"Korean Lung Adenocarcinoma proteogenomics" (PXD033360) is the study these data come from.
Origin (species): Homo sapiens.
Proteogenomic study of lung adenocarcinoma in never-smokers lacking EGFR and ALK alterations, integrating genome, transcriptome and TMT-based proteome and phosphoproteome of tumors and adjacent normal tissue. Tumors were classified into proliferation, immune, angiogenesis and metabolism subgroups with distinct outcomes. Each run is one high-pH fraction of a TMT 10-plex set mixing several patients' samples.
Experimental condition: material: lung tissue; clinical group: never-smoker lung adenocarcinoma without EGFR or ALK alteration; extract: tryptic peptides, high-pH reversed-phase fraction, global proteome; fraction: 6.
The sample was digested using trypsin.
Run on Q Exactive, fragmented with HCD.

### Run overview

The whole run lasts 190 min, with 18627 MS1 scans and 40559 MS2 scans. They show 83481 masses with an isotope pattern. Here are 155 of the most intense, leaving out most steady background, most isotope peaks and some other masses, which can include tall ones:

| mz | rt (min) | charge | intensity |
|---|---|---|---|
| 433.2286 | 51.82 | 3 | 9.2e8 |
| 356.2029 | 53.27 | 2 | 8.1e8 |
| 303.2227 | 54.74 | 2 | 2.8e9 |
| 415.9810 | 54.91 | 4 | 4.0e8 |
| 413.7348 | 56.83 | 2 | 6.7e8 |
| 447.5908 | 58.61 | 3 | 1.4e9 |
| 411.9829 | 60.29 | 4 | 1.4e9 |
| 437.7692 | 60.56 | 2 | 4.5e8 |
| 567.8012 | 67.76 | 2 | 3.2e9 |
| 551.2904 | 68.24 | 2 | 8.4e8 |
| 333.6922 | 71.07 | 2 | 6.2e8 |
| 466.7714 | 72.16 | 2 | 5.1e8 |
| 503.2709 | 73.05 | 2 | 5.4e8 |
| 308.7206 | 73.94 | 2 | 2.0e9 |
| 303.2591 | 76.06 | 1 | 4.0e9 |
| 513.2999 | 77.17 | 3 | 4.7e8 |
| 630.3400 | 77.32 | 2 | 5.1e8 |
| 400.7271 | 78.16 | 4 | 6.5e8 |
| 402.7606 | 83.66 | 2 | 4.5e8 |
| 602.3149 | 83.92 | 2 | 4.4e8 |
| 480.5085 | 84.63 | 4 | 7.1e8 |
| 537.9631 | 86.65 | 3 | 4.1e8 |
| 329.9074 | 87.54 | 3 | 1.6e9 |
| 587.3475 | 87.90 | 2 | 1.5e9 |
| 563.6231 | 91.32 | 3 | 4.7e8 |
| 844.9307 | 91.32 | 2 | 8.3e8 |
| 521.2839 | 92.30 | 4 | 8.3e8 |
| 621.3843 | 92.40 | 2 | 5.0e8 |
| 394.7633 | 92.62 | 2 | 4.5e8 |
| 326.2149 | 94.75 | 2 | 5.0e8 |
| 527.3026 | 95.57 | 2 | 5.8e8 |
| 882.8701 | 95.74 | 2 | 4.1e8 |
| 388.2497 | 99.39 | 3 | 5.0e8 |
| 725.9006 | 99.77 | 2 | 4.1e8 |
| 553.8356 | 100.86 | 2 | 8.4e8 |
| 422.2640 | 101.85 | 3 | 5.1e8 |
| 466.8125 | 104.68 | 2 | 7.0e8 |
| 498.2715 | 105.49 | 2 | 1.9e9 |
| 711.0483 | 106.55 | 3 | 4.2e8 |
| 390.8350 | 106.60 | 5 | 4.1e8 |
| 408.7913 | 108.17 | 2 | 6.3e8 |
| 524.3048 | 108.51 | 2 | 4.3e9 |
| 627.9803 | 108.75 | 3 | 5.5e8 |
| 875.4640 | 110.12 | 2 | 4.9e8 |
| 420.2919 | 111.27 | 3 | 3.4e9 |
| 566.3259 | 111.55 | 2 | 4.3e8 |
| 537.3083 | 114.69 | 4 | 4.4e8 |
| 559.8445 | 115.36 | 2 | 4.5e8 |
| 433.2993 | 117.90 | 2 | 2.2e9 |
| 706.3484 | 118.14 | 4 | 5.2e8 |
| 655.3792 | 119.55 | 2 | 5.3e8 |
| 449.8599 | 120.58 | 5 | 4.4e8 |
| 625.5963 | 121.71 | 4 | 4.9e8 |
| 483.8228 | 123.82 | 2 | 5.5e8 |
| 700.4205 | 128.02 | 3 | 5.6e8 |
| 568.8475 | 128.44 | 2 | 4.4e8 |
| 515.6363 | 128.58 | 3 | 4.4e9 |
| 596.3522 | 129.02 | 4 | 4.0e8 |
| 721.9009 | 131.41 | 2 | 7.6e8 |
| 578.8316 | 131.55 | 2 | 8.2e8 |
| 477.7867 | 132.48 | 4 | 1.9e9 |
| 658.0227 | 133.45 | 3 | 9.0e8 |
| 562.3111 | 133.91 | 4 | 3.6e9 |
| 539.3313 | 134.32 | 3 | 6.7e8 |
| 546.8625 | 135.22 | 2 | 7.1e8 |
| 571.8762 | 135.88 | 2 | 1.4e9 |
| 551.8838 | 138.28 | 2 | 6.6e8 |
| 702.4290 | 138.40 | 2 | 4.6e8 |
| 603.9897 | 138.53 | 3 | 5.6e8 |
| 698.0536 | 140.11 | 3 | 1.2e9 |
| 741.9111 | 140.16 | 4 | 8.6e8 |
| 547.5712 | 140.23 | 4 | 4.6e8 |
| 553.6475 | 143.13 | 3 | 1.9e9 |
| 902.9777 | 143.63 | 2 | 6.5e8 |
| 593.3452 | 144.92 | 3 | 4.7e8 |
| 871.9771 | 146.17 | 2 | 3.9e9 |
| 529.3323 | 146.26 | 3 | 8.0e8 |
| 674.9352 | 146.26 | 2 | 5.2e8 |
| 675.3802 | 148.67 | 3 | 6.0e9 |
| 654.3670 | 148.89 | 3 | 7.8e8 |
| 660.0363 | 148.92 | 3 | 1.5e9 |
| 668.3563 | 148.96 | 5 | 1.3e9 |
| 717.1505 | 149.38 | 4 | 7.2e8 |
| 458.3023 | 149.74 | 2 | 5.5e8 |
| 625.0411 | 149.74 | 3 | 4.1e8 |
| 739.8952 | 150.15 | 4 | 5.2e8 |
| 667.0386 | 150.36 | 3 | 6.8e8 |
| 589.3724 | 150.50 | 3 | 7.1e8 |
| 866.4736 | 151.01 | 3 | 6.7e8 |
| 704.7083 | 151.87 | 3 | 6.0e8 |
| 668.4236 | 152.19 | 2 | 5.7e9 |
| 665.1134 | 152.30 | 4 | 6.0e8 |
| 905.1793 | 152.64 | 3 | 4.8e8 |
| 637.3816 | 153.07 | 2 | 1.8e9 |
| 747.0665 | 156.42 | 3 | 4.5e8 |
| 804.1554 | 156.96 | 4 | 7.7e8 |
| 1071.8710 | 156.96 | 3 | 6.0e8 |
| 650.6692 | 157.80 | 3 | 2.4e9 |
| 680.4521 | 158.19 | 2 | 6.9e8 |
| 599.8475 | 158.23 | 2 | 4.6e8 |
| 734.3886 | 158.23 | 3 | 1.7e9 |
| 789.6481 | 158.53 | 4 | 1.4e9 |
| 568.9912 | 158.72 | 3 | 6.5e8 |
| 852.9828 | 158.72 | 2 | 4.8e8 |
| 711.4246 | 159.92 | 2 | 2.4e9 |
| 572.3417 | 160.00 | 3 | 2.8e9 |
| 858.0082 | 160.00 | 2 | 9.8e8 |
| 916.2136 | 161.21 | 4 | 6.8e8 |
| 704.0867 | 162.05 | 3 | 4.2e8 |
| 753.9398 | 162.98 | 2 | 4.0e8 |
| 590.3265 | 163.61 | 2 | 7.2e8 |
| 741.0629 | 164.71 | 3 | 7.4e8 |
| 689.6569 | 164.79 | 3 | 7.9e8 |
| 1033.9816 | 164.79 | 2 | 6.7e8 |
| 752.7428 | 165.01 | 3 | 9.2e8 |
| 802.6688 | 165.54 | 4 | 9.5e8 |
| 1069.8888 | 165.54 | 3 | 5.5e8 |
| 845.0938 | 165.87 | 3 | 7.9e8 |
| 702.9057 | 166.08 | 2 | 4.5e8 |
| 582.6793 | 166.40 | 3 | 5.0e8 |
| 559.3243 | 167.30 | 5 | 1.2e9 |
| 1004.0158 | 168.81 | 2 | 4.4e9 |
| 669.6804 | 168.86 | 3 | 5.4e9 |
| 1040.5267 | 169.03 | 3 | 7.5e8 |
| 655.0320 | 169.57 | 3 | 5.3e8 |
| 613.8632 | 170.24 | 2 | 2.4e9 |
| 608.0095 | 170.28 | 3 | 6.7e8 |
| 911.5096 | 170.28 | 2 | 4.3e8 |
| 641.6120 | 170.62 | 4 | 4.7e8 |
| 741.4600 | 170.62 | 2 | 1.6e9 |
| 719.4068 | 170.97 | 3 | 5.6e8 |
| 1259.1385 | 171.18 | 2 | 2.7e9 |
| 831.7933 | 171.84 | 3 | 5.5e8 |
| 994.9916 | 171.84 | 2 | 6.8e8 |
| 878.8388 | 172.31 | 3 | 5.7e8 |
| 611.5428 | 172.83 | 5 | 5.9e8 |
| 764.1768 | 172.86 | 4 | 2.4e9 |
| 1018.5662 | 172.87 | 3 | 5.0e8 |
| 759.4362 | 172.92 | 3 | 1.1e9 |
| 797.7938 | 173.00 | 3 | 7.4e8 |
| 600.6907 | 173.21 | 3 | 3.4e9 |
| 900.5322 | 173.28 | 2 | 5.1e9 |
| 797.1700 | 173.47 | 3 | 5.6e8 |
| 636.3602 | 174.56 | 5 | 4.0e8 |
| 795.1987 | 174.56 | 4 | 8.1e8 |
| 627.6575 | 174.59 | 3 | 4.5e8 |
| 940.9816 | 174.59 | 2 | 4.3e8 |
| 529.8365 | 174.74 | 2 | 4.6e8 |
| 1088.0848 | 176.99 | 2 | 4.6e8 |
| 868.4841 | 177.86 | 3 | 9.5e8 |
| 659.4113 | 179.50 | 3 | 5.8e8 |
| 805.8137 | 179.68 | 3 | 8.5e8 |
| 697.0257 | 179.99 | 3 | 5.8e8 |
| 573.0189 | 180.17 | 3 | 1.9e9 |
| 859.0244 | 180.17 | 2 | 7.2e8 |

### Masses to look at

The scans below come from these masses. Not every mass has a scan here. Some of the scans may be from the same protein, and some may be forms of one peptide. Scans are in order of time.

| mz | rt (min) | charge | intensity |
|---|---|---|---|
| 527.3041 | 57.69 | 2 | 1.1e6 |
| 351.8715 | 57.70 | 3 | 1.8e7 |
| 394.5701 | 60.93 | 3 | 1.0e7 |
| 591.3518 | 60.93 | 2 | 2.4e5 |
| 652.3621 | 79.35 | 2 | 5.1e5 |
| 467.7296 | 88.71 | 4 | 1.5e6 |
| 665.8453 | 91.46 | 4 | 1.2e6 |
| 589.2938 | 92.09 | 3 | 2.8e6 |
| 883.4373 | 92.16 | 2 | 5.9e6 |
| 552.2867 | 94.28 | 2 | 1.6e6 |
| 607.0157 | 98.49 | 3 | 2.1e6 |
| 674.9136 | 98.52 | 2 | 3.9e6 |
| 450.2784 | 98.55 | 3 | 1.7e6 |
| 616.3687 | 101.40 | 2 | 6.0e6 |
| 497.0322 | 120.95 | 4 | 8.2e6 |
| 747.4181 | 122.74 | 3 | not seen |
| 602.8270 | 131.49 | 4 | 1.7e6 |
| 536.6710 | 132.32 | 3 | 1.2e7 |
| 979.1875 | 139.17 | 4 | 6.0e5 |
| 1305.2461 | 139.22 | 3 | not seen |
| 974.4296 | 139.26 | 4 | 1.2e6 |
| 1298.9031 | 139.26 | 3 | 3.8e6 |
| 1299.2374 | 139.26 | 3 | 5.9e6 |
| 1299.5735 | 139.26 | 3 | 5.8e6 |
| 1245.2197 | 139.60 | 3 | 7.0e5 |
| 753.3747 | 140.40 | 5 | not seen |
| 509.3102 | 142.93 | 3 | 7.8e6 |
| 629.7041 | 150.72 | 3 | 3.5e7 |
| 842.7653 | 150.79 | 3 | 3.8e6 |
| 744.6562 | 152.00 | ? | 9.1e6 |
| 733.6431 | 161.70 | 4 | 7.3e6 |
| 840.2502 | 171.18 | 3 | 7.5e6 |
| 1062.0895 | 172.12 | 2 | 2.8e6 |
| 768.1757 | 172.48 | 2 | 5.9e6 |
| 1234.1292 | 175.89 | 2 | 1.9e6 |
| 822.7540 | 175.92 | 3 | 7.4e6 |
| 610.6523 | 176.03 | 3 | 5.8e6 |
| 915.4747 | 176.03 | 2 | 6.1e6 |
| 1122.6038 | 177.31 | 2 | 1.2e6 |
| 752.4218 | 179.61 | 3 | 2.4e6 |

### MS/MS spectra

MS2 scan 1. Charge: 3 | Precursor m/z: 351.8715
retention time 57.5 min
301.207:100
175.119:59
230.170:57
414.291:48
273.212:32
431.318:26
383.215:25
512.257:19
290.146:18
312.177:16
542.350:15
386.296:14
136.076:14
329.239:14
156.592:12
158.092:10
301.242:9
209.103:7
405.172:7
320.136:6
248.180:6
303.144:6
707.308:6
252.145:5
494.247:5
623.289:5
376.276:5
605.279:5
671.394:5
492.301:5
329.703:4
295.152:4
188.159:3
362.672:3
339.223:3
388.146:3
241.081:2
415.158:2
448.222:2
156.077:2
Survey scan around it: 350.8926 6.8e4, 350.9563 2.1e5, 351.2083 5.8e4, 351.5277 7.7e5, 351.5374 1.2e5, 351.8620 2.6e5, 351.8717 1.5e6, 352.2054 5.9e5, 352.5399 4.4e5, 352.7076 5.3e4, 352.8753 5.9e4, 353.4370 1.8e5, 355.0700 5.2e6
Matches: {"[TMT6plex]-ALQEAHR": 0.99}
From: Collagen alpha-6(VI) chain (COL6A6, A6NMZ7) (or a close relative)
Fragment assignments: y2++ (156.592); y1-NH3 (158.092); y1 (175.119); internal AH (209.103); cleaved tag (230.170); a1 (273.212); y2-NH3 (295.152); b1 (301.207); y2 (312.177); y3 (383.215); a2 (386.296); b2 (414.291); y4-H2O (494.247); y4 (512.257); b3 (542.350); y5-NH3 (623.289); b4 (671.394)

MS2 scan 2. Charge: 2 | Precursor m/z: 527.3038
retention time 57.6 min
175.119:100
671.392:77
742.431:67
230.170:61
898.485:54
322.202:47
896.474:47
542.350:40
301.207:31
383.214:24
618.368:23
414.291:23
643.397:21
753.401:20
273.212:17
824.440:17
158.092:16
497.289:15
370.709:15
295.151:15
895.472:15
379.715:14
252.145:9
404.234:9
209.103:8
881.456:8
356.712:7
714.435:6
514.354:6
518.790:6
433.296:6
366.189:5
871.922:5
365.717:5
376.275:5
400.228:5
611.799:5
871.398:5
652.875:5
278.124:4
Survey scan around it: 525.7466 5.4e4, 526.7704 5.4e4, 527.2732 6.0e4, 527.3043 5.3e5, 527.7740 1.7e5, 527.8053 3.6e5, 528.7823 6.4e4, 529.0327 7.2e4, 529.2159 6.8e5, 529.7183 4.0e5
Same neutral mass as scan 1, at another charge and at about the same time. The peaks in common include scan 1's b1, b2, b3, b4, y1 and y3.
Matches: {"[TMT6plex]-ALQEAHR": 0.99}
From: Collagen alpha-6(VI) chain (COL6A6, A6NMZ7) (or a close relative)
Fragment assignments: y1-NH3 (158.092); y1 (175.119); internal AH (209.103); cleaved tag (230.170); a1 (273.212); y2-NH3 (295.151); b1 (301.207); y3-NH3 (366.189); y3 (383.214); b2 (414.291); a3 (514.354); parent-NH3++ (518.790); b3 (542.350); a4 (643.397); b4 (671.392); a5 (714.435); b5 (742.431); y6 (753.401)

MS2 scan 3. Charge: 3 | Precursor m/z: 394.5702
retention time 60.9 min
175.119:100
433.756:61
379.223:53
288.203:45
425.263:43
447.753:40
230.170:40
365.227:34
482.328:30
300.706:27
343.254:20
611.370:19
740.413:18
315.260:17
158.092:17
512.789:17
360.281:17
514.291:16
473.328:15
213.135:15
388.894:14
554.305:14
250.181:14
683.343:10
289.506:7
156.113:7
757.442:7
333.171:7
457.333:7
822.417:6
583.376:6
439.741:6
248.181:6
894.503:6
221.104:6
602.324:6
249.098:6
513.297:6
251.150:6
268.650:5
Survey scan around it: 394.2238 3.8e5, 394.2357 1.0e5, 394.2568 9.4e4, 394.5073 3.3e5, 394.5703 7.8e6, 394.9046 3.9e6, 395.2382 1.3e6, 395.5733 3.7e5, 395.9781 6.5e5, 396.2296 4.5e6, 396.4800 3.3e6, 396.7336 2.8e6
Matches: {"[TMT6plex]-LREEHIR": 0.99}
From: Collagen alpha-6(VI) chain (COL6A6, A6NMZ7) (or a close relative)
Fragment assignments: y1-NH3 (158.092); y1 (175.119); y3++ (213.135); cleaved tag (230.170); b2++ (250.181); internal HI (251.150); y4-H2O++ (268.650); y2 (288.203); a1 (315.260); y5-H2O++ (333.171); b1 (343.254); b4++ (379.223); parent-NH3+++ (388.894); y3 (425.263); b5++ (447.753); b2-NH3 (482.328); y4 (554.305); b3-NH3 (611.370); y5 (683.343); b4-NH3 (740.413); b4 (757.442); y6-NH3 (822.417); b5 (894.503)

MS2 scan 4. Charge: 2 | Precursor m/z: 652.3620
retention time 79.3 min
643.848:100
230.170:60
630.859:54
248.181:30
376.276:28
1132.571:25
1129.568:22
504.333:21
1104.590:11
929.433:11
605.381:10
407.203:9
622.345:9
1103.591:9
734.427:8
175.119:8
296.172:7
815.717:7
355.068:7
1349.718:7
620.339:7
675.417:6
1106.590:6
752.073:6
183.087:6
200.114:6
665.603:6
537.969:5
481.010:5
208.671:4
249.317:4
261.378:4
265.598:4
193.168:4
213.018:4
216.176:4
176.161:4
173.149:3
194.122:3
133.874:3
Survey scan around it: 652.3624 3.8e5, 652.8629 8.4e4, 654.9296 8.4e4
Matches: no peptide assigned

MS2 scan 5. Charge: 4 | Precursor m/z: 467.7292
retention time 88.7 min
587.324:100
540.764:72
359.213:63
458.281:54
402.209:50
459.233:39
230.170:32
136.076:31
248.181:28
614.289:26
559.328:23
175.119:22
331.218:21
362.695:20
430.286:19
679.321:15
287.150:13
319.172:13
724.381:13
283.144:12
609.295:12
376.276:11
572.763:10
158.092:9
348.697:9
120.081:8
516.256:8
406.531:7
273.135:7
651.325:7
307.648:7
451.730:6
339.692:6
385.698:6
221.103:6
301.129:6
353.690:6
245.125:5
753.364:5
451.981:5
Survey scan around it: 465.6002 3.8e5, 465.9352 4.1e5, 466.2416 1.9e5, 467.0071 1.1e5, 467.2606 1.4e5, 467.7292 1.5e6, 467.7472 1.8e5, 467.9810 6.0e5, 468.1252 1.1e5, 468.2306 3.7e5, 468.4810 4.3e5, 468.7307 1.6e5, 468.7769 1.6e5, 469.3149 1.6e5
Matches: {"[TMT6plex]-EVEHYFRPDM[Oxidation]GSR": 0.99}
From: Collagen alpha-6(VI) chain (COL6A6, A6NMZ7)
Fragment assignments: imm. F (120.081); imm. Y (136.076); y1-NH3 (158.092); y1 (175.119); cleaved tag (230.170); y2-NH3 (245.125); internal HY-CO (273.135); internal HY (301.129); y3 (319.172); a1 (331.218); b4-H2O++ (353.690); b1 (359.213); b4++ (362.695); y4-CH4SO (402.209); a2 (430.286); parent-CH4SO++++ (451.730); parent-CH4SO++++ isotope (451.981); b2 (458.281); internal FRPD (516.256); y9-CH4SO++ (540.764); a3 (559.328); y9++ (572.763); b3 (587.324); y6-CH4SO (614.289); b4 (724.381)

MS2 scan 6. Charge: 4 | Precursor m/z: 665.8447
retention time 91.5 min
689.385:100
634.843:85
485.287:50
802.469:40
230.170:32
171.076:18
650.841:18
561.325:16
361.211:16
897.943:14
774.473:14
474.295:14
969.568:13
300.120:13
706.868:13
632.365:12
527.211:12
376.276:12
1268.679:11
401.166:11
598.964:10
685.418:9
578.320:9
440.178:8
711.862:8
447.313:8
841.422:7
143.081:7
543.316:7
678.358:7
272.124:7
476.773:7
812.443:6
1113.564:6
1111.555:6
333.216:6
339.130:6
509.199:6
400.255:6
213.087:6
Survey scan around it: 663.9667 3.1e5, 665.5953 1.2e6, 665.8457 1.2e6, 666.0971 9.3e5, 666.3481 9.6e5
Matches: {"[TMT6plex]-MISAGLP[Oxidation]GEM[Oxidation]GSP[Oxidation]GEP[Oxidation]GPP[Oxidation]GRK[TMT6plex]": 0.40}
From: Collagen alpha-6(VI) chain (COL6A6, A6NMZ7), if the peptide is right
Fragment assignments: internal P[Oxidation]G-CO (143.081); internal P[Oxidation]G (171.076); cleaved tag (230.170); internal P[Oxidation]GE (300.120); a1 (333.216); b1 (361.211); y1 (376.276); y5++ (400.255); b2 (474.295); y7-NH3++ (476.773); y7++ (485.287); b3-H2O (543.316); b3 (561.325); y9++ (578.320); b4 (632.365); y10++ (634.843); y11++ (678.358); y4-NH3 (685.418); b5 (689.385); y12++ (706.868); a6 (774.473); b6 (802.469); y7 (969.568); y10 (1268.679)

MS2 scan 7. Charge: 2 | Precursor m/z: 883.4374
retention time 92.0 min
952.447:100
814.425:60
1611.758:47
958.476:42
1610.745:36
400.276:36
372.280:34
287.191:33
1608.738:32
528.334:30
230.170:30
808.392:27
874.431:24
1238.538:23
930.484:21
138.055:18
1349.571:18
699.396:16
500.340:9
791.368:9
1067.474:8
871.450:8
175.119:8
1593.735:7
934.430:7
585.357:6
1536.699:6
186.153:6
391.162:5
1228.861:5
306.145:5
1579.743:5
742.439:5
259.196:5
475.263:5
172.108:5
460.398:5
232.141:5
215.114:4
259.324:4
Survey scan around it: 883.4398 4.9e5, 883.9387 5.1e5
Matches: {"[TMT6plex]-GLQGNDGSP[Oxidation]GYGSVGR": 0.70}
From: Collagen alpha-6(VI) chain (COL6A6, A6NMZ7), if the peptide is right
Fragment assignments: y1 (175.119); y2-NH3 (215.114); cleaved tag (230.170); y2 (232.141); a1 (259.196); b1 (287.191); a2 (372.280); internal P[Oxidation]GYG (391.162); b2 (400.276); y5 (475.263); a3 (500.340); b3 (528.334); b4 (585.357); b5 (699.396); y8-NH3 (791.368); y8 (808.392); b6 (814.425); b7 (871.450); parent-H2O++ (874.431); a8 (930.484); y10-H2O (934.430); y10 (952.447); b8 (958.476); y11 (1067.474); y13 (1238.538); y14-NH3 (1349.571)

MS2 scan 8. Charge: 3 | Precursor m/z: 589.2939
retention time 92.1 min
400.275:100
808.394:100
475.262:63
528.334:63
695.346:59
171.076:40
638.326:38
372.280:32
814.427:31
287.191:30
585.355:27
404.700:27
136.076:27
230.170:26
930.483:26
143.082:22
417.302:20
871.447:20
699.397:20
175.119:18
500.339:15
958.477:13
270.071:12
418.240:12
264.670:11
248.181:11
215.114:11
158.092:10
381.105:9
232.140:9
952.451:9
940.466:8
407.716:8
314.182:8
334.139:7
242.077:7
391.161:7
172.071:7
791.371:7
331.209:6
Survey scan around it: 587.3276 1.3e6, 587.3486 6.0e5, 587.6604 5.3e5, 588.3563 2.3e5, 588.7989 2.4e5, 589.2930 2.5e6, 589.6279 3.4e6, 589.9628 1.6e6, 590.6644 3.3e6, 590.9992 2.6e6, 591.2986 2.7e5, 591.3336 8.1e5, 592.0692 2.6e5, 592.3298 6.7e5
Matches: {"[TMT6plex]-GLQGNDGSP[Oxidation]GYGSVGR": 0.90}
From: Collagen alpha-6(VI) chain (COL6A6, A6NMZ7)
Fragment assignments: imm. Y (136.076); internal P[Oxidation]G-CO (143.082); y1-NH3 (158.092); internal P[Oxidation]G (171.076); internal GN (172.071); y1 (175.119); y2-NH3 (215.114); cleaved tag (230.170); y2 (232.140); b1 (287.191); y3-NH3 (314.182); y3 (331.209); internal P[Oxidation]GY (334.139); a2 (372.280); internal P[Oxidation]GYG (391.161); b2 (400.275); y8++ (404.700); y4 (418.240); y5 (475.262); a3 (500.339); b3 (528.334); b4 (585.355); y6 (638.326); y7 (695.346); b5 (699.397); y8-NH3 (791.371); y8 (808.394); b6 (814.427); b7 (871.447); a8 (930.483); b8-H2O (940.466); y10 (952.451); b8 (958.477)

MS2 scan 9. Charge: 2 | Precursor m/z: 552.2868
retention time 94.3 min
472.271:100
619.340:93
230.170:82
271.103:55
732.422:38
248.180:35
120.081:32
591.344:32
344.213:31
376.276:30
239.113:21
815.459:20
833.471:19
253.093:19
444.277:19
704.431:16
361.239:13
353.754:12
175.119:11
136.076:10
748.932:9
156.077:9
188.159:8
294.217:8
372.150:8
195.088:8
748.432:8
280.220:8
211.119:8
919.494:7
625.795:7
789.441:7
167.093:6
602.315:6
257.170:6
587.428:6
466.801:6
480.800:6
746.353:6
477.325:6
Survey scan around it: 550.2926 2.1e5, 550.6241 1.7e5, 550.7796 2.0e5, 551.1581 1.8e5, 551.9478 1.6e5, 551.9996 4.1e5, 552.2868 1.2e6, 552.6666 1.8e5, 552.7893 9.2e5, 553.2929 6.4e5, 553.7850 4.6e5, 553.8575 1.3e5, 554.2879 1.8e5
Matches: {"[TMT6plex]-NQFITHD": 0.98}
From: Tumor necrosis factor receptor superfamily member 3 (LTBR, P36941)
Fragment assignments: imm. F (120.081); internal TH-CO (211.119); cleaved tag (230.170); internal TH (239.113); y2-H2O (253.093); y2 (271.103); b1 (344.213); y3 (372.150); a2 (444.277); b2 (472.271); a3 (591.344); b3-NH3 (602.315); b3 (619.340); a4 (704.431); b4 (732.422); b5-H2O (815.459); b5 (833.471)

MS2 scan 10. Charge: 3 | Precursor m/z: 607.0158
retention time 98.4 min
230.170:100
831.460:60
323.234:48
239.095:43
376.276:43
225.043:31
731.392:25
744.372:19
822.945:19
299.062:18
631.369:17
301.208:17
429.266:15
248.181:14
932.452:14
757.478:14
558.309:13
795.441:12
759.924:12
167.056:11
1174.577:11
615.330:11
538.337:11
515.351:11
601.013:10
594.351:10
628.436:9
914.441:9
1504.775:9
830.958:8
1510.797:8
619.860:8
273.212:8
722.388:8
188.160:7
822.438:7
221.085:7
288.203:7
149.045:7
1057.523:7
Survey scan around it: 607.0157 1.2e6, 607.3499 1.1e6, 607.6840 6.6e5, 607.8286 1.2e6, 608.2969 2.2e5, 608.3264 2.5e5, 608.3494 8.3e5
Matches: {"[TMT6plex]-AQEGESTLEIRK[TMT6plex]": 0.99}
From: Transforming acidic coiled-coil-containing protein 2 (TACC2, O95359)
Fragment assignments: cleaved tag (230.170); a1 (273.212); b1 (301.208); y3++ (323.234); y1 (376.276); b2 (429.266); y2-NH3 (515.351); y7++ (538.337); b3 (558.309); y8-NH3++ (594.351); parent-H2O+++ (601.013); b4 (615.330); y3-NH3 (628.436); y9++ (631.369); b11++ (722.388); b5 (744.372); y4-NH3 (757.478); y11++ (759.924); b7-H2O (914.441); b7 (932.452); b9 (1174.577)

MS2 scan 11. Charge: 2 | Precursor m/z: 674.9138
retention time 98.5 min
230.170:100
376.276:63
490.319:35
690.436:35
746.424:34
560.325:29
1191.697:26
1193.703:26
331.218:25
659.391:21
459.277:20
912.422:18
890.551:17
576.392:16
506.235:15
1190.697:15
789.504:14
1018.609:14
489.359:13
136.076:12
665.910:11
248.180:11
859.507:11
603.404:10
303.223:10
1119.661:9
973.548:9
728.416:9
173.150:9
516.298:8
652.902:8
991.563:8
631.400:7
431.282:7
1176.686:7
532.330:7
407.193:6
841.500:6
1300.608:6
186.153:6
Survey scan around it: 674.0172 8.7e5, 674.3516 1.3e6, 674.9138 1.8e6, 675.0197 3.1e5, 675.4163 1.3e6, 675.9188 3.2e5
Matches: {"[TMT6plex]-TQTVSINK[TMT6plex]": 0.99}
From: Huntingtin-interacting protein 1 (HIP1, O00291)
Fragment assignments: cleaved tag (230.170); a1 (303.223); b1 (331.218); y1 (376.276); a2 (431.282); b2 (459.277); y2 (490.319); a3 (532.330); b3 (560.325); y3 (603.404); a4 (631.400); b4 (659.391); parent-H2O++ (665.910); y4 (690.436); b5-H2O (728.416); b5 (746.424); y5 (789.504); b6-H2O (841.500); b6 (859.507); y6 (890.551); b7 (973.548); y7 (1018.609)

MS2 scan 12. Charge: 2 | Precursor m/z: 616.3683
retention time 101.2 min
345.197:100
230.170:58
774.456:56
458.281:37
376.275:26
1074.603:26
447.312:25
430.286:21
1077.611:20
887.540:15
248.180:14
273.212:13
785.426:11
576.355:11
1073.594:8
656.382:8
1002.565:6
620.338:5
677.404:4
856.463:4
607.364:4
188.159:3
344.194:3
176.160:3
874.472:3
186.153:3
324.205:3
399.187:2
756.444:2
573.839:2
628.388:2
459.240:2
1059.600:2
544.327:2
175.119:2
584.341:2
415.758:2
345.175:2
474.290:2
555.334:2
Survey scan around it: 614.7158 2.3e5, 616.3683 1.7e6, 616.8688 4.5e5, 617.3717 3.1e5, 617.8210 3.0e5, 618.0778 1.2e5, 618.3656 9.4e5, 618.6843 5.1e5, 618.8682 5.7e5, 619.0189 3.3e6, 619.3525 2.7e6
Matches: {"[TMT6plex]-DLPTEAK[TMT6plex]": 0.99}
From: Vacuolar protein sorting-associated protein 33A (VPS33A, Q96AX1)
Fragment assignments: cleaved tag (230.170); b1 (345.197); y1 (376.275); internal PTEA (399.187); a2 (430.286); y2 (447.312); b2 (458.281); b3 (555.334); y3 (576.355); parent-H2O++ (607.364); a4 (628.388); b4 (656.382); y4 (677.404); y5-H2O (756.444); y5 (774.456); b5 (785.426); b6 (856.463); y6 (887.540)

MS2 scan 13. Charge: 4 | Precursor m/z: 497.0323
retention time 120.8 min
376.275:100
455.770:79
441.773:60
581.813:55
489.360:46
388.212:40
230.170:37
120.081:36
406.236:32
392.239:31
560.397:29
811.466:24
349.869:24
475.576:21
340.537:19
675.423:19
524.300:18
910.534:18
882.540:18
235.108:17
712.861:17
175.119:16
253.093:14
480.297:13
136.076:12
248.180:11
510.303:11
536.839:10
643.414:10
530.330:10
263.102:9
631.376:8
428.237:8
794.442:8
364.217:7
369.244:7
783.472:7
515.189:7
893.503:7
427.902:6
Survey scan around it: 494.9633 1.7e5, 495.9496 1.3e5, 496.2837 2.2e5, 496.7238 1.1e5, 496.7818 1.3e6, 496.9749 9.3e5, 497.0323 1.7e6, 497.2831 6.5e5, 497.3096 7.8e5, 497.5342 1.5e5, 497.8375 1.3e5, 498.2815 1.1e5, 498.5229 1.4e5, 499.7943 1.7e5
Matches: {"[TMT6plex]-RVYYVHDFDALK[TMT6plex] isolated at M+1": 0.99}
From: Collagen alpha-6(VI) chain (COL6A6, A6NMZ7)
Fragment assignments: imm. F (120.081); imm. Y (136.076); cleaved tag (230.170); internal DF-CO (235.108); internal HD (253.093); internal DF (263.102); b6+++ (349.869); y1 (376.275); b7+++ (388.212); b4++ (406.236); b5++ (455.770); b9+++ (475.576); y2 (489.360); internal HDFD (515.189); b6++ (524.300); y3 (560.397); b7++ (581.813); b3-NH3 (631.376); y4 (675.423); b9++ (712.861); a4 (783.472); b4-NH3 (794.442); b4 (811.466); a5 (882.540); b5-NH3 (893.503); b5 (910.534)

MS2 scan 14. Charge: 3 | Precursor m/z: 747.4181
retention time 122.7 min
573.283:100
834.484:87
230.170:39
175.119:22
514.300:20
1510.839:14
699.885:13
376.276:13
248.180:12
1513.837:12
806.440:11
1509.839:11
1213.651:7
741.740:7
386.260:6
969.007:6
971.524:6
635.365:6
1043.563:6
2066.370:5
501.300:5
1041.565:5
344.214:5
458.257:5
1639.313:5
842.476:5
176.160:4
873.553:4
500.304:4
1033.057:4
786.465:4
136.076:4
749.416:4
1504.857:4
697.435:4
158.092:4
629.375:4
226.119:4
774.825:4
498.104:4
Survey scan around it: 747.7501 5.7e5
Matches: {"[TMT6plex]-NNDPK[TMT6plex]LEEVNLNNIR": 0.99}
From: Tropomodulin-1 (TMOD1, P28289)
Fragment assignments: y1-NH3 (158.092); y1 (175.119); cleaved tag (230.170); b1 (344.214); b2 (458.257); b5++ (514.300); b3 (573.283); y5 (629.375); b7++ (635.365); b8++ (699.885); parent-NH3+++ (741.740); b9++ (749.416); b10++ (806.440); y12++ (834.484); y7 (842.476); y8 (971.524); y10 (1213.651)

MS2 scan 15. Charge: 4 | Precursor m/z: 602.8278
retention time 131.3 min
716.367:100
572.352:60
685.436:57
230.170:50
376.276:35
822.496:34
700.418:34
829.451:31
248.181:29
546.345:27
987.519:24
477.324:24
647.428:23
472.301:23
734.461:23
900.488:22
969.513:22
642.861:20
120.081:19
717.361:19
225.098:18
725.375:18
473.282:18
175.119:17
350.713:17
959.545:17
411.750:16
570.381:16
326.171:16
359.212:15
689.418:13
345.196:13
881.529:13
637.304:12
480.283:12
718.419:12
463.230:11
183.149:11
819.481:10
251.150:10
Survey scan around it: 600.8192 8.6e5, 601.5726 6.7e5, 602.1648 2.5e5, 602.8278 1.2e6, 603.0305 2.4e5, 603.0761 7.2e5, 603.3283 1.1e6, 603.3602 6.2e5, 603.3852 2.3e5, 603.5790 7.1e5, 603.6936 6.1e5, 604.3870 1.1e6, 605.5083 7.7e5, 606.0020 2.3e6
Matches: {"[TMT6plex]-ELEDLASHPLDHHLVQLGR": 0.99}
From: Collagen alpha-6(VI) chain (COL6A6, A6NMZ7)
Fragment assignments: y1 (175.119); internal SH (225.098); cleaved tag (230.170); internal HL (251.150); internal PLD (326.171); b1 (359.212); y7++ (411.750); internal HPLD (463.230); b2 (472.301); y4 (473.282); y8++ (480.283); y5 (572.352); y11++ (642.861); y6 (685.436); b4 (716.367); b11++ (725.375); y7 (822.496); b5 (829.451); b6 (900.488); y8 (959.545); b7-H2O (969.513); b7 (987.519)

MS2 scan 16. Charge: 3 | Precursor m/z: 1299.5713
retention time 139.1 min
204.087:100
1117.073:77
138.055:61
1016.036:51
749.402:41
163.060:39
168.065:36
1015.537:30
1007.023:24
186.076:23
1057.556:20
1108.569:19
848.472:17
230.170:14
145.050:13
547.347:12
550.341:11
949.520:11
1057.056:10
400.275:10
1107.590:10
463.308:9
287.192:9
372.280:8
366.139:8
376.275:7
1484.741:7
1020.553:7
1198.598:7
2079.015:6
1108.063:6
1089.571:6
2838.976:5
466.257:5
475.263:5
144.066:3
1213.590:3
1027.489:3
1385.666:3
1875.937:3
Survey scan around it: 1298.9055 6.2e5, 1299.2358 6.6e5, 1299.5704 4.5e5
Matches: {"[TMT6plex]-GIFSDVTASVC[Carbamidomethyl]N[Glycan:HexNAc2Hex9]SSK[TMT6plex] isolated at M+2": 0.90}
From: Collagen alpha-6(VI) chain (COL6A6, A6NMZ7)
Fragment assignments: HexNAc fragment (138.055); HexNAc fragment (144.066); HexNAc-2H2O (168.065); HexNAc-H2O (186.076); HexNAc (204.087); cleaved tag (230.170); b1 (287.192); HexHexNAc (366.139); a2 (372.280); y1 (376.275); b2 (400.275); y2 (463.308); b3 (547.347); y3 (550.341); b5 (749.402); b6 (848.472); b7 (949.520); Y0++ (1015.537); Y0++ isotope (1016.036); b8 (1020.553); b9-H2O (1089.571); b9 (1107.590); Y1++ (1117.073)

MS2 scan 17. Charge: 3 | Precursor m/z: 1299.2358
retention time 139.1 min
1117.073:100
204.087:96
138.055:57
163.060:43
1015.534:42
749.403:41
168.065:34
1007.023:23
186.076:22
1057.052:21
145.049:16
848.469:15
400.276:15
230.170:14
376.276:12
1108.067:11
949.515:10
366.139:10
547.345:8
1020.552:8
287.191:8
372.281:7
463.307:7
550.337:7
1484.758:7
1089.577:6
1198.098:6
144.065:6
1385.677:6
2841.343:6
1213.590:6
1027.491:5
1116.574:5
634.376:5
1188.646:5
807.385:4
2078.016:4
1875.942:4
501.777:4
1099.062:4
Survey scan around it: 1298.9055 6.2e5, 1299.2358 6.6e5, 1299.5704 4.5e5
Matches: {"[TMT6plex]-GIFSDVTASVC[Carbamidomethyl]N[Glycan:HexNAc2Hex9]SSK[TMT6plex] isolated at M+1": 0.90}
From: Collagen alpha-6(VI) chain (COL6A6, A6NMZ7)
Fragment assignments: HexNAc fragment (138.055); HexNAc fragment (144.065); HexNAc-2H2O (168.065); HexNAc-H2O (186.076); HexNAc (204.087); cleaved tag (230.170); b1 (287.191); HexHexNAc (366.139); a2 (372.281); y1 (376.276); b2 (400.276); y2 (463.307); b3 (547.345); y3 (550.337); b4 (634.376); b5 (749.403); y5-NH3 (807.385); b6 (848.469); b7 (949.515); Y0++ (1015.534); b8 (1020.552); b9-H2O (1089.577); Y1++ (1117.073); b10-H2O (1188.646)

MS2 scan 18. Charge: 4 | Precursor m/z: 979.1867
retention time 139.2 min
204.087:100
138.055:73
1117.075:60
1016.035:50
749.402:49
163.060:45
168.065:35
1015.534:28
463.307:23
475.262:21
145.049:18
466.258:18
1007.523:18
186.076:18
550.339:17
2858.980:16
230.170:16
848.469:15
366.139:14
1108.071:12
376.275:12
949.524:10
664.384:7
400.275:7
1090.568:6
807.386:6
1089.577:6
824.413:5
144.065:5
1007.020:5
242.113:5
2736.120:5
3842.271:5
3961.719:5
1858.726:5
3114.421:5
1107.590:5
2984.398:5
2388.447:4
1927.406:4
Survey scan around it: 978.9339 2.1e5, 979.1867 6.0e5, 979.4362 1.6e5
Matches: {"[TMT6plex]-GIFSDVTASVC[Carbamidomethyl]NSSK[TMT6plex], glycosylated (about 1882 Da of glycan, composition uncertain), taking the precursor as the M+2 isotope peak": 0.90}
From: Collagen alpha-6(VI) chain (COL6A6, A6NMZ7)
Fragment assignments: HexNAc fragment (138.055); HexNAc fragment (144.065); HexNAc-2H2O (168.065); HexNAc-H2O (186.076); HexNAc (204.087); cleaved tag (230.170); HexHexNAc (366.139); y1 (376.275); b2 (400.275); y2 (463.307); y3 (550.339); y4 (664.384); b5 (749.402); y5-NH3 (807.386); y5 (824.413); b6 (848.469); b7 (949.524); Y0++ (1015.534); Y0++ isotope (1016.035); b9-H2O (1089.577); b9 (1107.590); Y1++ (1117.075)

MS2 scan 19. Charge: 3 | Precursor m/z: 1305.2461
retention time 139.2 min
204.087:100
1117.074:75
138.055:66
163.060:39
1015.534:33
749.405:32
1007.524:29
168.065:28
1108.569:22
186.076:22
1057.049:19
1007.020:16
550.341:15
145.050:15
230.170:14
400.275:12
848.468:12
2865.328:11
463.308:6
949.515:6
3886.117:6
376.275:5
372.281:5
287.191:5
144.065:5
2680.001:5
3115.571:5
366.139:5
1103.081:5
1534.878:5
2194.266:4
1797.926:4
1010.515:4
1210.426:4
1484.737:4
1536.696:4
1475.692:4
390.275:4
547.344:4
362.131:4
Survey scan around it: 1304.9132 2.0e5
Matches: {"[TMT6plex]-GIFSDVTASVC[Carbamidomethyl]NSSK[TMT6plex] with an N-glycan of about 1882 Da, composition not settled, taking the precursor as the M+2 isotope peak": 0.90}
From: Collagen alpha-6(VI) chain (COL6A6, A6NMZ7)
Fragment assignments: HexNAc fragment (138.055); HexNAc fragment (144.065); HexNAc-2H2O (168.065); HexNAc-H2O (186.076); HexNAc (204.087); cleaved tag (230.170); b1 (287.191); HexHexNAc (366.139); a2 (372.281); y1 (376.275); b2 (400.275); y2 (463.308); b3 (547.344); y3 (550.341); b5 (749.405); b6 (848.468); b7 (949.515); y7 (1010.515); Y0++ (1015.534); Y1++ (1117.074)

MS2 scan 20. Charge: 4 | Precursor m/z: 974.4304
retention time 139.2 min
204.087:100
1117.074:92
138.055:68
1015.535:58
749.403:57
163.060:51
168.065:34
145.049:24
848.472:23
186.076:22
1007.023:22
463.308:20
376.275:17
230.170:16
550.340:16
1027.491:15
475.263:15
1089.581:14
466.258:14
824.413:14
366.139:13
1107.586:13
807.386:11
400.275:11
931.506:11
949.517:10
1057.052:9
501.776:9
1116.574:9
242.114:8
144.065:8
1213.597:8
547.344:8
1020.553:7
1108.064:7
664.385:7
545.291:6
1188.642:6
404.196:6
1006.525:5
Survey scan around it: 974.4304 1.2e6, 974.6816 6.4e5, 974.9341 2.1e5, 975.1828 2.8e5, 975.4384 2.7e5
Matches: {"[TMT6plex]-GIFSDVTASVC[Carbamidomethyl]N[Glycan:HexNAc2Hex9]SSK[TMT6plex]": 0.90}
From: Collagen alpha-6(VI) chain (COL6A6, A6NMZ7)
Fragment assignments: HexNAc fragment (138.055); HexNAc fragment (144.065); HexNAc-2H2O (168.065); HexNAc-H2O (186.076); HexNAc (204.087); cleaved tag (230.170); HexHexNAc (366.139); y1 (376.275); b2 (400.275); y5-NH3++ (404.196); y2 (463.308); b3 (547.344); y3 (550.340); y4 (664.385); b5 (749.403); y5-NH3 (807.386); y5 (824.413); b6 (848.472); b7-H2O (931.506); b7 (949.517); Y0++ (1015.535); b8 (1020.553); b9-H2O (1089.581); b9 (1107.586); Y1++ (1117.074); b10-H2O (1188.642)

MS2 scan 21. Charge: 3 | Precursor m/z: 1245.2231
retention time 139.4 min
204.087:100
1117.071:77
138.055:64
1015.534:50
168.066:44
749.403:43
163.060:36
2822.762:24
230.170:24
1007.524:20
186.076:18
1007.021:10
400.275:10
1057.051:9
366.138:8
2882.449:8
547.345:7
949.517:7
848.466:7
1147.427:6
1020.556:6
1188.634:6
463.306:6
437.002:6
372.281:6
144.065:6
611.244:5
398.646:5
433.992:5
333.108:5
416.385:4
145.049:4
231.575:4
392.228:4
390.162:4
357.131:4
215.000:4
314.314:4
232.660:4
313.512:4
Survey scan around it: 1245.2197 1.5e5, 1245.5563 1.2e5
Matches: {"[TMT6plex]-GIFSDVTASVC[Carbamidomethyl]N[Glycan:HexNAc2Hex8]SSK[TMT6plex] isolated at M+1": 0.90}
From: Collagen alpha-6(VI) chain (COL6A6, A6NMZ7)
Fragment assignments: HexNAc fragment (138.055); HexNAc fragment (144.065); HexNAc-2H2O (168.066); HexNAc-H2O (186.076); HexNAc (204.087); cleaved tag (230.170); HexHexNAc (366.138); a2 (372.281); b2 (400.275); y2 (463.306); b3 (547.345); b5 (749.403); b6 (848.466); b7 (949.517); Y0++ (1015.534); b8 (1020.556); Y1++ (1117.071); b10-H2O (1188.634)

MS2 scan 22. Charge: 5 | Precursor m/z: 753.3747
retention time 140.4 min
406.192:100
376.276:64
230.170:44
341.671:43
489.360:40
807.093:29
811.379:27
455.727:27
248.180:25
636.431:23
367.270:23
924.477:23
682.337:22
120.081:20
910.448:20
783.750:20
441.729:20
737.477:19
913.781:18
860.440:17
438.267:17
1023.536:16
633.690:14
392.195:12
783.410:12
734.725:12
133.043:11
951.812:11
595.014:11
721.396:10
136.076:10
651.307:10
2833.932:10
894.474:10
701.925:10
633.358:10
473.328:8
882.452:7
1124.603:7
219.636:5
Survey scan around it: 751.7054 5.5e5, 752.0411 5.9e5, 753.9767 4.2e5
Matches: {"[TMT6plex]-AHEDEVLC[Carbamidomethyl]C[Carbamidomethyl]AFSTDDRFIATC[Carbamidomethyl]SVDK[TMT6plex]K[TMT6plex] isolated at M+1": 0.25, "[TMT6plex]-AHEDEVLC[Carbamidomethyl]C[Carbamidomethyl]AFSTDDR[Deamidated]FIATC[Carbamidomethyl]SVDK[TMT6plex]K[TMT6plex]": 0.15}
From: Apoptotic protease-activating factor 1 (APAF1, O14727), if the peptide is right
Fragment assignments (top candidate): imm. F (120.081); imm. C(cam) (133.043); b2++ (219.636); cleaved tag (230.170); b4++ (341.671); y2++ (367.270); y1 (376.276); b5++ (406.192); b2 (438.267); b6++ (455.727); y11+++ (595.014); y12+++ (633.358); y12+++ isotope (633.690); b4 (682.337); y16+++ (783.410); y16+++ isotope (783.750); y17+++ (807.093); b5 (811.379); y18+++ (860.440); a6 (882.452); b6 (910.448); y19+++ (913.781); b7 (1023.536)

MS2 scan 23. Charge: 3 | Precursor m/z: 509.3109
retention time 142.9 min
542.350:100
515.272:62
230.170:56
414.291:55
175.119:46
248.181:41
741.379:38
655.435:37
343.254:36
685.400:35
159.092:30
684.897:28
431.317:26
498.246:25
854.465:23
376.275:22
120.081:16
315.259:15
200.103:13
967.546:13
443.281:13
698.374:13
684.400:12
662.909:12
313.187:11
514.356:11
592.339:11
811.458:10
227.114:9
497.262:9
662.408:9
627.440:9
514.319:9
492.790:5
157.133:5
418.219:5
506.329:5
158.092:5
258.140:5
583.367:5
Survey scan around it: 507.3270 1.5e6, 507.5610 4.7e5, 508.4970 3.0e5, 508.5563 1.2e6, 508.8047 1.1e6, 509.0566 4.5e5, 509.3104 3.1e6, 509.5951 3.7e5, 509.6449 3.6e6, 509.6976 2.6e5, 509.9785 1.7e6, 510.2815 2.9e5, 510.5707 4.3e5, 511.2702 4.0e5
Matches: {"[TMT6plex]-LAQLLSRPGWR": 0.99}
From: Vacuolar protein sorting-associated protein 33A (VPS33A, Q96AX1)
Fragment assignments: y1-NH3 (158.092); imm. W (159.092); y1 (175.119); internal AQ (200.103); cleaved tag (230.170); y4++ (258.140); internal AQL (313.187); a1 (315.259); b1 (343.254); b2 (414.291); y3 (418.219); y8++ (492.790); y4-H2O (497.262); y4-NH3 (498.246); b7++ (506.329); a3 (514.356); y4 (515.272); b3 (542.350); b9++ (583.367); y10++ (592.339); a4 (627.440); b4 (655.435); y6-NH3 (741.379); y7-NH3 (854.465); y8-NH3 (967.546)

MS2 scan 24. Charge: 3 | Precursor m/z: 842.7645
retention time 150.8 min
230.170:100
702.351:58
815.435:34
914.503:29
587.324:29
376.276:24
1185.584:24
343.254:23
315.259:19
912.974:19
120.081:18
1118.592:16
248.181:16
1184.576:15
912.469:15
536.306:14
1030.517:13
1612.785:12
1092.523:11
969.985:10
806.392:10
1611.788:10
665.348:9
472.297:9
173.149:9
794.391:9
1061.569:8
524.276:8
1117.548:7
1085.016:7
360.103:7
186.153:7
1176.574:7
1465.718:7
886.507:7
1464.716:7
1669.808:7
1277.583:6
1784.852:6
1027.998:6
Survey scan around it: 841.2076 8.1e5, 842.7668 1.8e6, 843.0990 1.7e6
Matches: {"[TMT6plex]-IEDDLVFGIC[Carbamidomethyl]SPREEC[Carbamidomethyl]K[TMT6plex] isolated at M+1": 0.99}
From: Collagen alpha-6(VI) chain (COL6A6, A6NMZ7)
Fragment assignments: imm. F (120.081); cleaved tag (230.170); a1 (315.259); b1 (343.254); internal EDD (360.103); y1 (376.276); b2 (472.297); y6++ (524.276); y2 (536.306); b3 (587.324); y3 (665.348); b4 (702.351); y4 (794.391); y11++ (806.392); b5 (815.435); a6 (886.507); y13++ (912.469); y13++ isotope (912.974); b6 (914.503); y14++ (969.985); y6-NH3 (1030.517); b7 (1061.569); y7-NH3 (1117.548); b8 (1118.592); y8-NH3 (1277.583); y10 (1464.716); y10 isotope (1465.718); y11 (1611.788); y11 isotope (1612.785)

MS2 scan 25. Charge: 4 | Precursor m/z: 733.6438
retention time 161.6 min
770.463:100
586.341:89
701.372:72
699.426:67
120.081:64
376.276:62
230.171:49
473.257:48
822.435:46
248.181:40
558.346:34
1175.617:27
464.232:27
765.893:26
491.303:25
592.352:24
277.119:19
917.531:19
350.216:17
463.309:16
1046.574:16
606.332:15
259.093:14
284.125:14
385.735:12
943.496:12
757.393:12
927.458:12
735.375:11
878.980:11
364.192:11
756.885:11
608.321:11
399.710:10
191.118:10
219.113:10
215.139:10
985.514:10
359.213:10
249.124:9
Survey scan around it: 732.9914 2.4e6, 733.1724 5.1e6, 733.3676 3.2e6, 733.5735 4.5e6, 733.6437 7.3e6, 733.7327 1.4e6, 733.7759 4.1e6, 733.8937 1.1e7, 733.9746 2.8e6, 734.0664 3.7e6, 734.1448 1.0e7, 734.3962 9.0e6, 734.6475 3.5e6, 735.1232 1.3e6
Matches: {"[TMT6plex]-ENIIAFEEIIEPYRLHEDDK[TMT6plex]": 0.99}
From: Solute carrier family 12 member 2 (SLC12A2, P55011)
Fragment assignments: imm. F (120.081); internal AF-CO (191.118); internal AF (219.113); cleaved tag (230.171); internal FE-CO (249.124); internal EE (259.093); internal FE (277.119); b1 (359.213); y1 (376.276); b2 (473.257); y2 (491.303); a3 (558.346); b3 (586.341); y3 (606.332); b4 (699.426); y9++ (701.372); y4 (735.375); y10-H2O++ (756.885); y10-H2O++ isotope (757.393); y10++ (765.893); b5 (770.463); y11++ (822.435); y12++ (878.980); b6 (917.531); y13++ (943.496); y6 (985.514); b7 (1046.574); b8 (1175.617)

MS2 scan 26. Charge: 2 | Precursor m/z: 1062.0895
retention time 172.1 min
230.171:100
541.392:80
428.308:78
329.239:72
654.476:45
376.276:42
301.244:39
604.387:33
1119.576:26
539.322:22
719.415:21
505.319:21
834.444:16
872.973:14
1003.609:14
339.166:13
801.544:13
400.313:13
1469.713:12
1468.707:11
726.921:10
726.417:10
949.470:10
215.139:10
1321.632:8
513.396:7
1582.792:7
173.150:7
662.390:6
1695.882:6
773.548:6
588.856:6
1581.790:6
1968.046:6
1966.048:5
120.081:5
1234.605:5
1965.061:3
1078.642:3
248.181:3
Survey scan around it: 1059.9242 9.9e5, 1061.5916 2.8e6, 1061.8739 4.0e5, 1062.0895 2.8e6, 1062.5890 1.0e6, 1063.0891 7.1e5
Matches: {"[TMT6plex]-VVLLFSDGLDDDVEK[TMT6plex] isolated at M+1": 0.99}
From: Collagen alpha-6(VI) chain (COL6A6, A6NMZ7)
Fragment assignments: imm. F (120.081); cleaved tag (230.171); a1 (301.244); b1 (329.239); y1 (376.276); a2 (400.313); b2 (428.308); y2 (505.319); a3 (513.396); b3 (541.392); y3 (604.387); b4 (654.476); y4 (719.415); a5 (773.548); b5 (801.544); y5 (834.444); y6 (949.470); b7 (1003.609); y8 (1119.576); y9 (1234.605); y10 (1321.632); y11 (1468.707); y11 isotope (1469.713); y12 (1581.790); y12 isotope (1582.792)

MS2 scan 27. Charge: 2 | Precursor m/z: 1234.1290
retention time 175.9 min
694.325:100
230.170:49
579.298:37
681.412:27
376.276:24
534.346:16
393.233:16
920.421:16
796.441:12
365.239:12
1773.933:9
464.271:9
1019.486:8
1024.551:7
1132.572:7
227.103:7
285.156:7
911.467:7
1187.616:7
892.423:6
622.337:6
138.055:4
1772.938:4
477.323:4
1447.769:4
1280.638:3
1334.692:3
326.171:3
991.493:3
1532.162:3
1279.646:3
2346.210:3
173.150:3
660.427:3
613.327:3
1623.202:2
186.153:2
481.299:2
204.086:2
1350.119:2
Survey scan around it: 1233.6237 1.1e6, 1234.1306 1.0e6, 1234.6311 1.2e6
Matches: {"[TMT6plex]-YADDPEVLFYLDDFGTK[TMT6plex] isolated at M+1": 0.99}
From: Collagen alpha-6(VI) chain (COL6A6, A6NMZ7)
Fragment assignments: internal PE (227.103); cleaved tag (230.170); internal PEV (326.171); a1 (365.239); y1 (376.276); b1 (393.233); b2 (464.271); y2 (477.323); y3 (534.346); b3 (579.298); y4 (681.412); b4 (694.325); y5 (796.441); a6 (892.423); y6 (911.467); b6 (920.421); a7 (991.493); b7 (1019.486); y7 (1024.551); b8 (1132.572); y8 (1187.616); b9 (1279.646); y9 (1334.692); y10 (1447.769); y13 (1772.938); y13 isotope (1773.933)

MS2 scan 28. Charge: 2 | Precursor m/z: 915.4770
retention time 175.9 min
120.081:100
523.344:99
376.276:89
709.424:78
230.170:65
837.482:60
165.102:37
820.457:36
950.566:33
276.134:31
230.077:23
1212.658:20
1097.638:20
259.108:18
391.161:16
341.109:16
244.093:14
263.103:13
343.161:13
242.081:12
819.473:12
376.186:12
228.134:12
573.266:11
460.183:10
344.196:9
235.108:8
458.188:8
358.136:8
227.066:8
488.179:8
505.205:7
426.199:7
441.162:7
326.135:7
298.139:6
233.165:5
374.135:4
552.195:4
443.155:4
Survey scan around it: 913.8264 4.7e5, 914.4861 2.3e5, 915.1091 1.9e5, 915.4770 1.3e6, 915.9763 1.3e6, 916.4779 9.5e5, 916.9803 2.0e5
Matches: {"FQDNLDFIQWFK[TMT6plex]": 0.99}
From: Microtubule-associated protein RP/EB family member 2 (MAPRE2, Q15555)
Fragment assignments: imm. F (120.081); internal NL (228.134); internal DN (230.077); cleaved tag (230.170); internal DF-CO (235.108); internal QD (244.093); b2-NH3 (259.108); internal DF (263.103); b2 (276.134); internal DNL (343.161); internal QDN (358.136); b3-NH3 (374.135); internal LDF (376.186); y1 (376.276); b3 (391.161); internal DNLD (458.188); b4-NH3 (488.179); b4 (505.205); y2 (523.344); y3 (709.424); y4-H2O (819.473); y4-NH3 (820.457); y4 (837.482); y5 (950.566); y6 (1097.638); y7 (1212.658)

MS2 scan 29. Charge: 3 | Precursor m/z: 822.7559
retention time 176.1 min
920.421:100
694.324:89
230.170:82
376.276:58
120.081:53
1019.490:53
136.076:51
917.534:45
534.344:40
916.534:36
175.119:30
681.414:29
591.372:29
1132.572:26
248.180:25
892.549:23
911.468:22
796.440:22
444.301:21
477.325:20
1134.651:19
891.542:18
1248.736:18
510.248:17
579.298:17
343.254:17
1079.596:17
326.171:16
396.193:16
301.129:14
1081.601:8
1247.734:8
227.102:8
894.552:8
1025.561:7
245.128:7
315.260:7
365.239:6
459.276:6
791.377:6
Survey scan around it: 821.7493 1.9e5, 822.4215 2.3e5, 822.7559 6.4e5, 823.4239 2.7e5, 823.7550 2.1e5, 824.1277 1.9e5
Matches: {"[TMT6plex]-YADDPEVLFYLDDFGTK[TMT6plex]": 0.99}
From: Collagen alpha-6(VI) chain (COL6A6, A6NMZ7)
Fragment assignments: imm. F (120.081); imm. Y (136.076); internal PE (227.102); cleaved tag (230.170); internal PEV (326.171); a1 (365.239); y1 (376.276); y2 (477.325); y3 (534.344); b3 (579.298); y4 (681.414); b4 (694.324); b5 (791.377); y5 (796.440); y6 (911.468); b6 (920.421); b7 (1019.490); b8 (1132.572)
Further peaks fit a co-eluting peptide: [TMT6plex]-LTFPLDYHLNQPFIFVLR [z=3] - y1 (175.119); b2 (444.301); b3 (591.372); y7 (891.542); b6 (916.534); b7 (1079.596)

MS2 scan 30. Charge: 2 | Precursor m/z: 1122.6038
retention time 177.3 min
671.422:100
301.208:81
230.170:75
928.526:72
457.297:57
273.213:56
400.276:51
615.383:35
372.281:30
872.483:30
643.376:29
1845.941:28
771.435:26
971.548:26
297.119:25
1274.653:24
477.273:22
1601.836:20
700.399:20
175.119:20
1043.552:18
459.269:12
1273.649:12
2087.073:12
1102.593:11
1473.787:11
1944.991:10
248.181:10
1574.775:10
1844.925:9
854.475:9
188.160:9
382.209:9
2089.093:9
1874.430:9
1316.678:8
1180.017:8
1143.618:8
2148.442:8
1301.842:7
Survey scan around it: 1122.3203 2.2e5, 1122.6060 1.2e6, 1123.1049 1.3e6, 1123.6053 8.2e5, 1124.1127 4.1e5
Matches: {"[TMT6plex]-AVGWGATVMVDAADLVVQGR": 0.99}
From: Huntingtin-interacting protein 1 (HIP1, O00291)
Fragment assignments: y1 (175.119); cleaved tag (230.170); a1 (273.213); b1 (301.208); a2 (372.281); b2 (400.276); b3 (457.297); y4 (459.269); a4 (615.383); b4 (643.376); y6 (671.422); b5 (700.399); b6 (771.435); b7-H2O (854.475); b7 (872.483); y9 (928.526); b8 (971.548); y10 (1043.552); b9 (1102.593); y12 (1273.649); b11 (1316.678); y14 (1473.787); y16 (1601.836); y18 (1844.925)

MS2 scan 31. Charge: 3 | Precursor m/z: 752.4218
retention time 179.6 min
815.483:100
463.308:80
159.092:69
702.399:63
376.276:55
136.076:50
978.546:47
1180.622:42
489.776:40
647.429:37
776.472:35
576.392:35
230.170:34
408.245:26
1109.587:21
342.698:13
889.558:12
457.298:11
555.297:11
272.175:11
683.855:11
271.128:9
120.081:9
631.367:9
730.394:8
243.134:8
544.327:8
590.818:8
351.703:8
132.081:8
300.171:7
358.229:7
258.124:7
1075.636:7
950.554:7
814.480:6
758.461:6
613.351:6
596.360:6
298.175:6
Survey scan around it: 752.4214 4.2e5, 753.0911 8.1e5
Matches: {"[TMT6plex]-GAVSSALYMAWLEALSK[TMT6plex]": 0.99}
From: Solute carrier family 12 member 2 (SLC12A2, P55011)
Fragment assignments: imm. Y (136.076); imm. W (159.092); cleaved tag (230.170); internal LE (243.134); internal AW (258.124); internal WL-CO (272.175); internal WL (300.171); b2 (358.229); y1 (376.276); b3 (457.298); y2 (463.308); b4 (544.327); y3 (576.392); b5-H2O (613.351); b5 (631.367); y4 (647.429); b6 (702.399); y5-H2O (758.461); y5 (776.472); b7 (815.483); y6 (889.558); a8 (950.554); b8 (978.546); y7 (1075.636); b9 (1109.587); b10 (1180.622)

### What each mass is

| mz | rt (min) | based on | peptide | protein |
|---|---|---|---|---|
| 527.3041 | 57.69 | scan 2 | [TMT6plex]-ALQEAHR | COL6A6 (or a close relative) |
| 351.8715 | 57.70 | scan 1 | [TMT6plex]-ALQEAHR | COL6A6 (or a close relative) |
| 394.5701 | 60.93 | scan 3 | [TMT6plex]-LREEHIR | COL6A6 (or a close relative) |
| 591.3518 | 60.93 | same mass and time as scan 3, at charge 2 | [TMT6plex]-LREEHIR | COL6A6 (or a close relative) |
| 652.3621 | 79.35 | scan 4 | no label | - |
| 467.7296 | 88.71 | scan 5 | [TMT6plex]-EVEHYFRPDM[Oxidation]GSR | COL6A6 |
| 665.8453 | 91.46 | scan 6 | [TMT6plex]-MISAGLP[Oxidation]GEM[Oxidation]GSP[Oxidation]GEP[Oxidation]GPP[Oxidation]GRK[TMT6plex] (only a guess) | COL6A6, if the peptide is right |
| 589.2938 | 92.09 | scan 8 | [TMT6plex]-GLQGNDGSP[Oxidation]GYGSVGR | COL6A6 |
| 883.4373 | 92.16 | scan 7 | [TMT6plex]-GLQGNDGSP[Oxidation]GYGSVGR (uncertain) | COL6A6, if the peptide is right |
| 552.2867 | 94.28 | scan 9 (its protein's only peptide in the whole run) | [TMT6plex]-NQFITHD | LTBR (rests on one peptide) |
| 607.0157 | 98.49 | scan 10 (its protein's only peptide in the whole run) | [TMT6plex]-AQEGESTLEIRK[TMT6plex] | TACC2 (rests on one peptide) |
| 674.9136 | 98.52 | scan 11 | [TMT6plex]-TQTVSINK[TMT6plex] | HIP1 |
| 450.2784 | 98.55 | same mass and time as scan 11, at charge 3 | [TMT6plex]-TQTVSINK[TMT6plex] | HIP1 |
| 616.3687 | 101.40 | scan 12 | [TMT6plex]-DLPTEAK[TMT6plex] | VPS33A |
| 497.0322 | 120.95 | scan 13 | [TMT6plex]-RVYYVHDFDALK[TMT6plex] isolated at M+1 | COL6A6 |
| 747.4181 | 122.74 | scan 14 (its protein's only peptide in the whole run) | [TMT6plex]-NNDPK[TMT6plex]LEEVNLNNIR | TMOD1 (rests on one peptide) |
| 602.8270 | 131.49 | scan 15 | [TMT6plex]-ELEDLASHPLDHHLVQLGR | COL6A6 |
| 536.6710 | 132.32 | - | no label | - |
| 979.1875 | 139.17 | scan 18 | [TMT6plex]-GIFSDVTASVC[Carbamidomethyl]NSSK[TMT6plex] carrying about 1882 Da of N-glycan of unsettled composition, taking the precursor as the M+2 isotope peak | COL6A6 |
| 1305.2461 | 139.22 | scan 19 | [TMT6plex]-GIFSDVTASVC[Carbamidomethyl]NSSK[TMT6plex] plus an N-glycan near 1882 Da; its composition is open, taking the precursor as the M+2 isotope peak | COL6A6 |
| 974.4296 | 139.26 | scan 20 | [TMT6plex]-GIFSDVTASVC[Carbamidomethyl]N[Glycan:HexNAc2Hex9]SSK[TMT6plex] | COL6A6 |
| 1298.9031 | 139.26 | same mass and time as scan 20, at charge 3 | [TMT6plex]-GIFSDVTASVC[Carbamidomethyl]N[Glycan:HexNAc2Hex9]SSK[TMT6plex] | COL6A6 |
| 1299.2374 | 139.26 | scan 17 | [TMT6plex]-GIFSDVTASVC[Carbamidomethyl]N[Glycan:HexNAc2Hex9]SSK[TMT6plex] isolated at M+1 | COL6A6 |
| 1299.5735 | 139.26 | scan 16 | [TMT6plex]-GIFSDVTASVC[Carbamidomethyl]N[Glycan:HexNAc2Hex9]SSK[TMT6plex] isolated at M+2 | COL6A6 |
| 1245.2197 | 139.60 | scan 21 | [TMT6plex]-GIFSDVTASVC[Carbamidomethyl]N[Glycan:HexNAc2Hex8]SSK[TMT6plex] isolated at M+1 | COL6A6 |
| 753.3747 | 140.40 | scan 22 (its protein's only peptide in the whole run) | [TMT6plex]-AHEDEVLC[Carbamidomethyl]C[Carbamidomethyl]AFSTDDRFIATC[Carbamidomethyl]SVDK[TMT6plex]K[TMT6plex] isolated at M+1 (only a guess) | APAF1, if the peptide is right (rests on one peptide) |
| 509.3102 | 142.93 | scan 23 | [TMT6plex]-LAQLLSRPGWR | VPS33A |
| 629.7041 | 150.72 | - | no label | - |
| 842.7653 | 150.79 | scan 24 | [TMT6plex]-IEDDLVFGIC[Carbamidomethyl]SPREEC[Carbamidomethyl]K[TMT6plex] isolated at M+1 | COL6A6 |
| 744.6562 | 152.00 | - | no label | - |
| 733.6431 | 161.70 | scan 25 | [TMT6plex]-ENIIAFEEIIEPYRLHEDDK[TMT6plex] | SLC12A2 |
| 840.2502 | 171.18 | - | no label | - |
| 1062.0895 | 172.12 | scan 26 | [TMT6plex]-VVLLFSDGLDDDVEK[TMT6plex] isolated at M+1 | COL6A6 |
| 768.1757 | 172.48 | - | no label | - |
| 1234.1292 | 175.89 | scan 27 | [TMT6plex]-YADDPEVLFYLDDFGTK[TMT6plex] isolated at M+1 | COL6A6 |
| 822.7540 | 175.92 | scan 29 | [TMT6plex]-YADDPEVLFYLDDFGTK[TMT6plex] | COL6A6 |
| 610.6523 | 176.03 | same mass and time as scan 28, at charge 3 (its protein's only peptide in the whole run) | FQDNLDFIQWFK[TMT6plex] | MAPRE2 (rests on one peptide) |
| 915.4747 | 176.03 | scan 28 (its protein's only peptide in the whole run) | FQDNLDFIQWFK[TMT6plex] | MAPRE2 (rests on one peptide) |
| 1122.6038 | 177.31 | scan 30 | [TMT6plex]-AVGWGATVMVDAADLVVQGR | HIP1 |
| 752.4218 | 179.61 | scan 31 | [TMT6plex]-GAVSSALYMAWLEALSK[TMT6plex] | SLC12A2 |

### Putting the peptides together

- Scans 1, 2, 3, 5, 8, 13, 15, 16, 17, 18, 19, 20, 21, 24, 26, 27 and 29: 10 peptides of Collagen alpha-6(VI) chain (COL6A6, A6NMZ7). These scans cover residues 110-116, 560-566, 589-600, 787-803, 853-869, 977-991, 1085-1097, 1298-1312, 1645-1660 and 2128-2146 of its 2263 residues. 2 of the peptides could also come from a close relative. Scans 6 and 7 may belong here too.
- Scans 11 and 30: 2 peptides of Huntingtin-interacting protein 1 (HIP1, O00291). These scans cover residues 39-46 and 878-897 of its 1037 residues.
- Scans 12 and 23: 2 peptides of Vacuolar protein sorting-associated protein 33A (VPS33A, Q96AX1). These scans cover residues 279-285 and 499-509 of its 596 residues.
- Scans 25 and 31: 2 peptides of Solute carrier family 12 member 2 (SLC12A2, P55011). These scans cover residues 1099-1118 and 1176-1192 of its 1212 residues.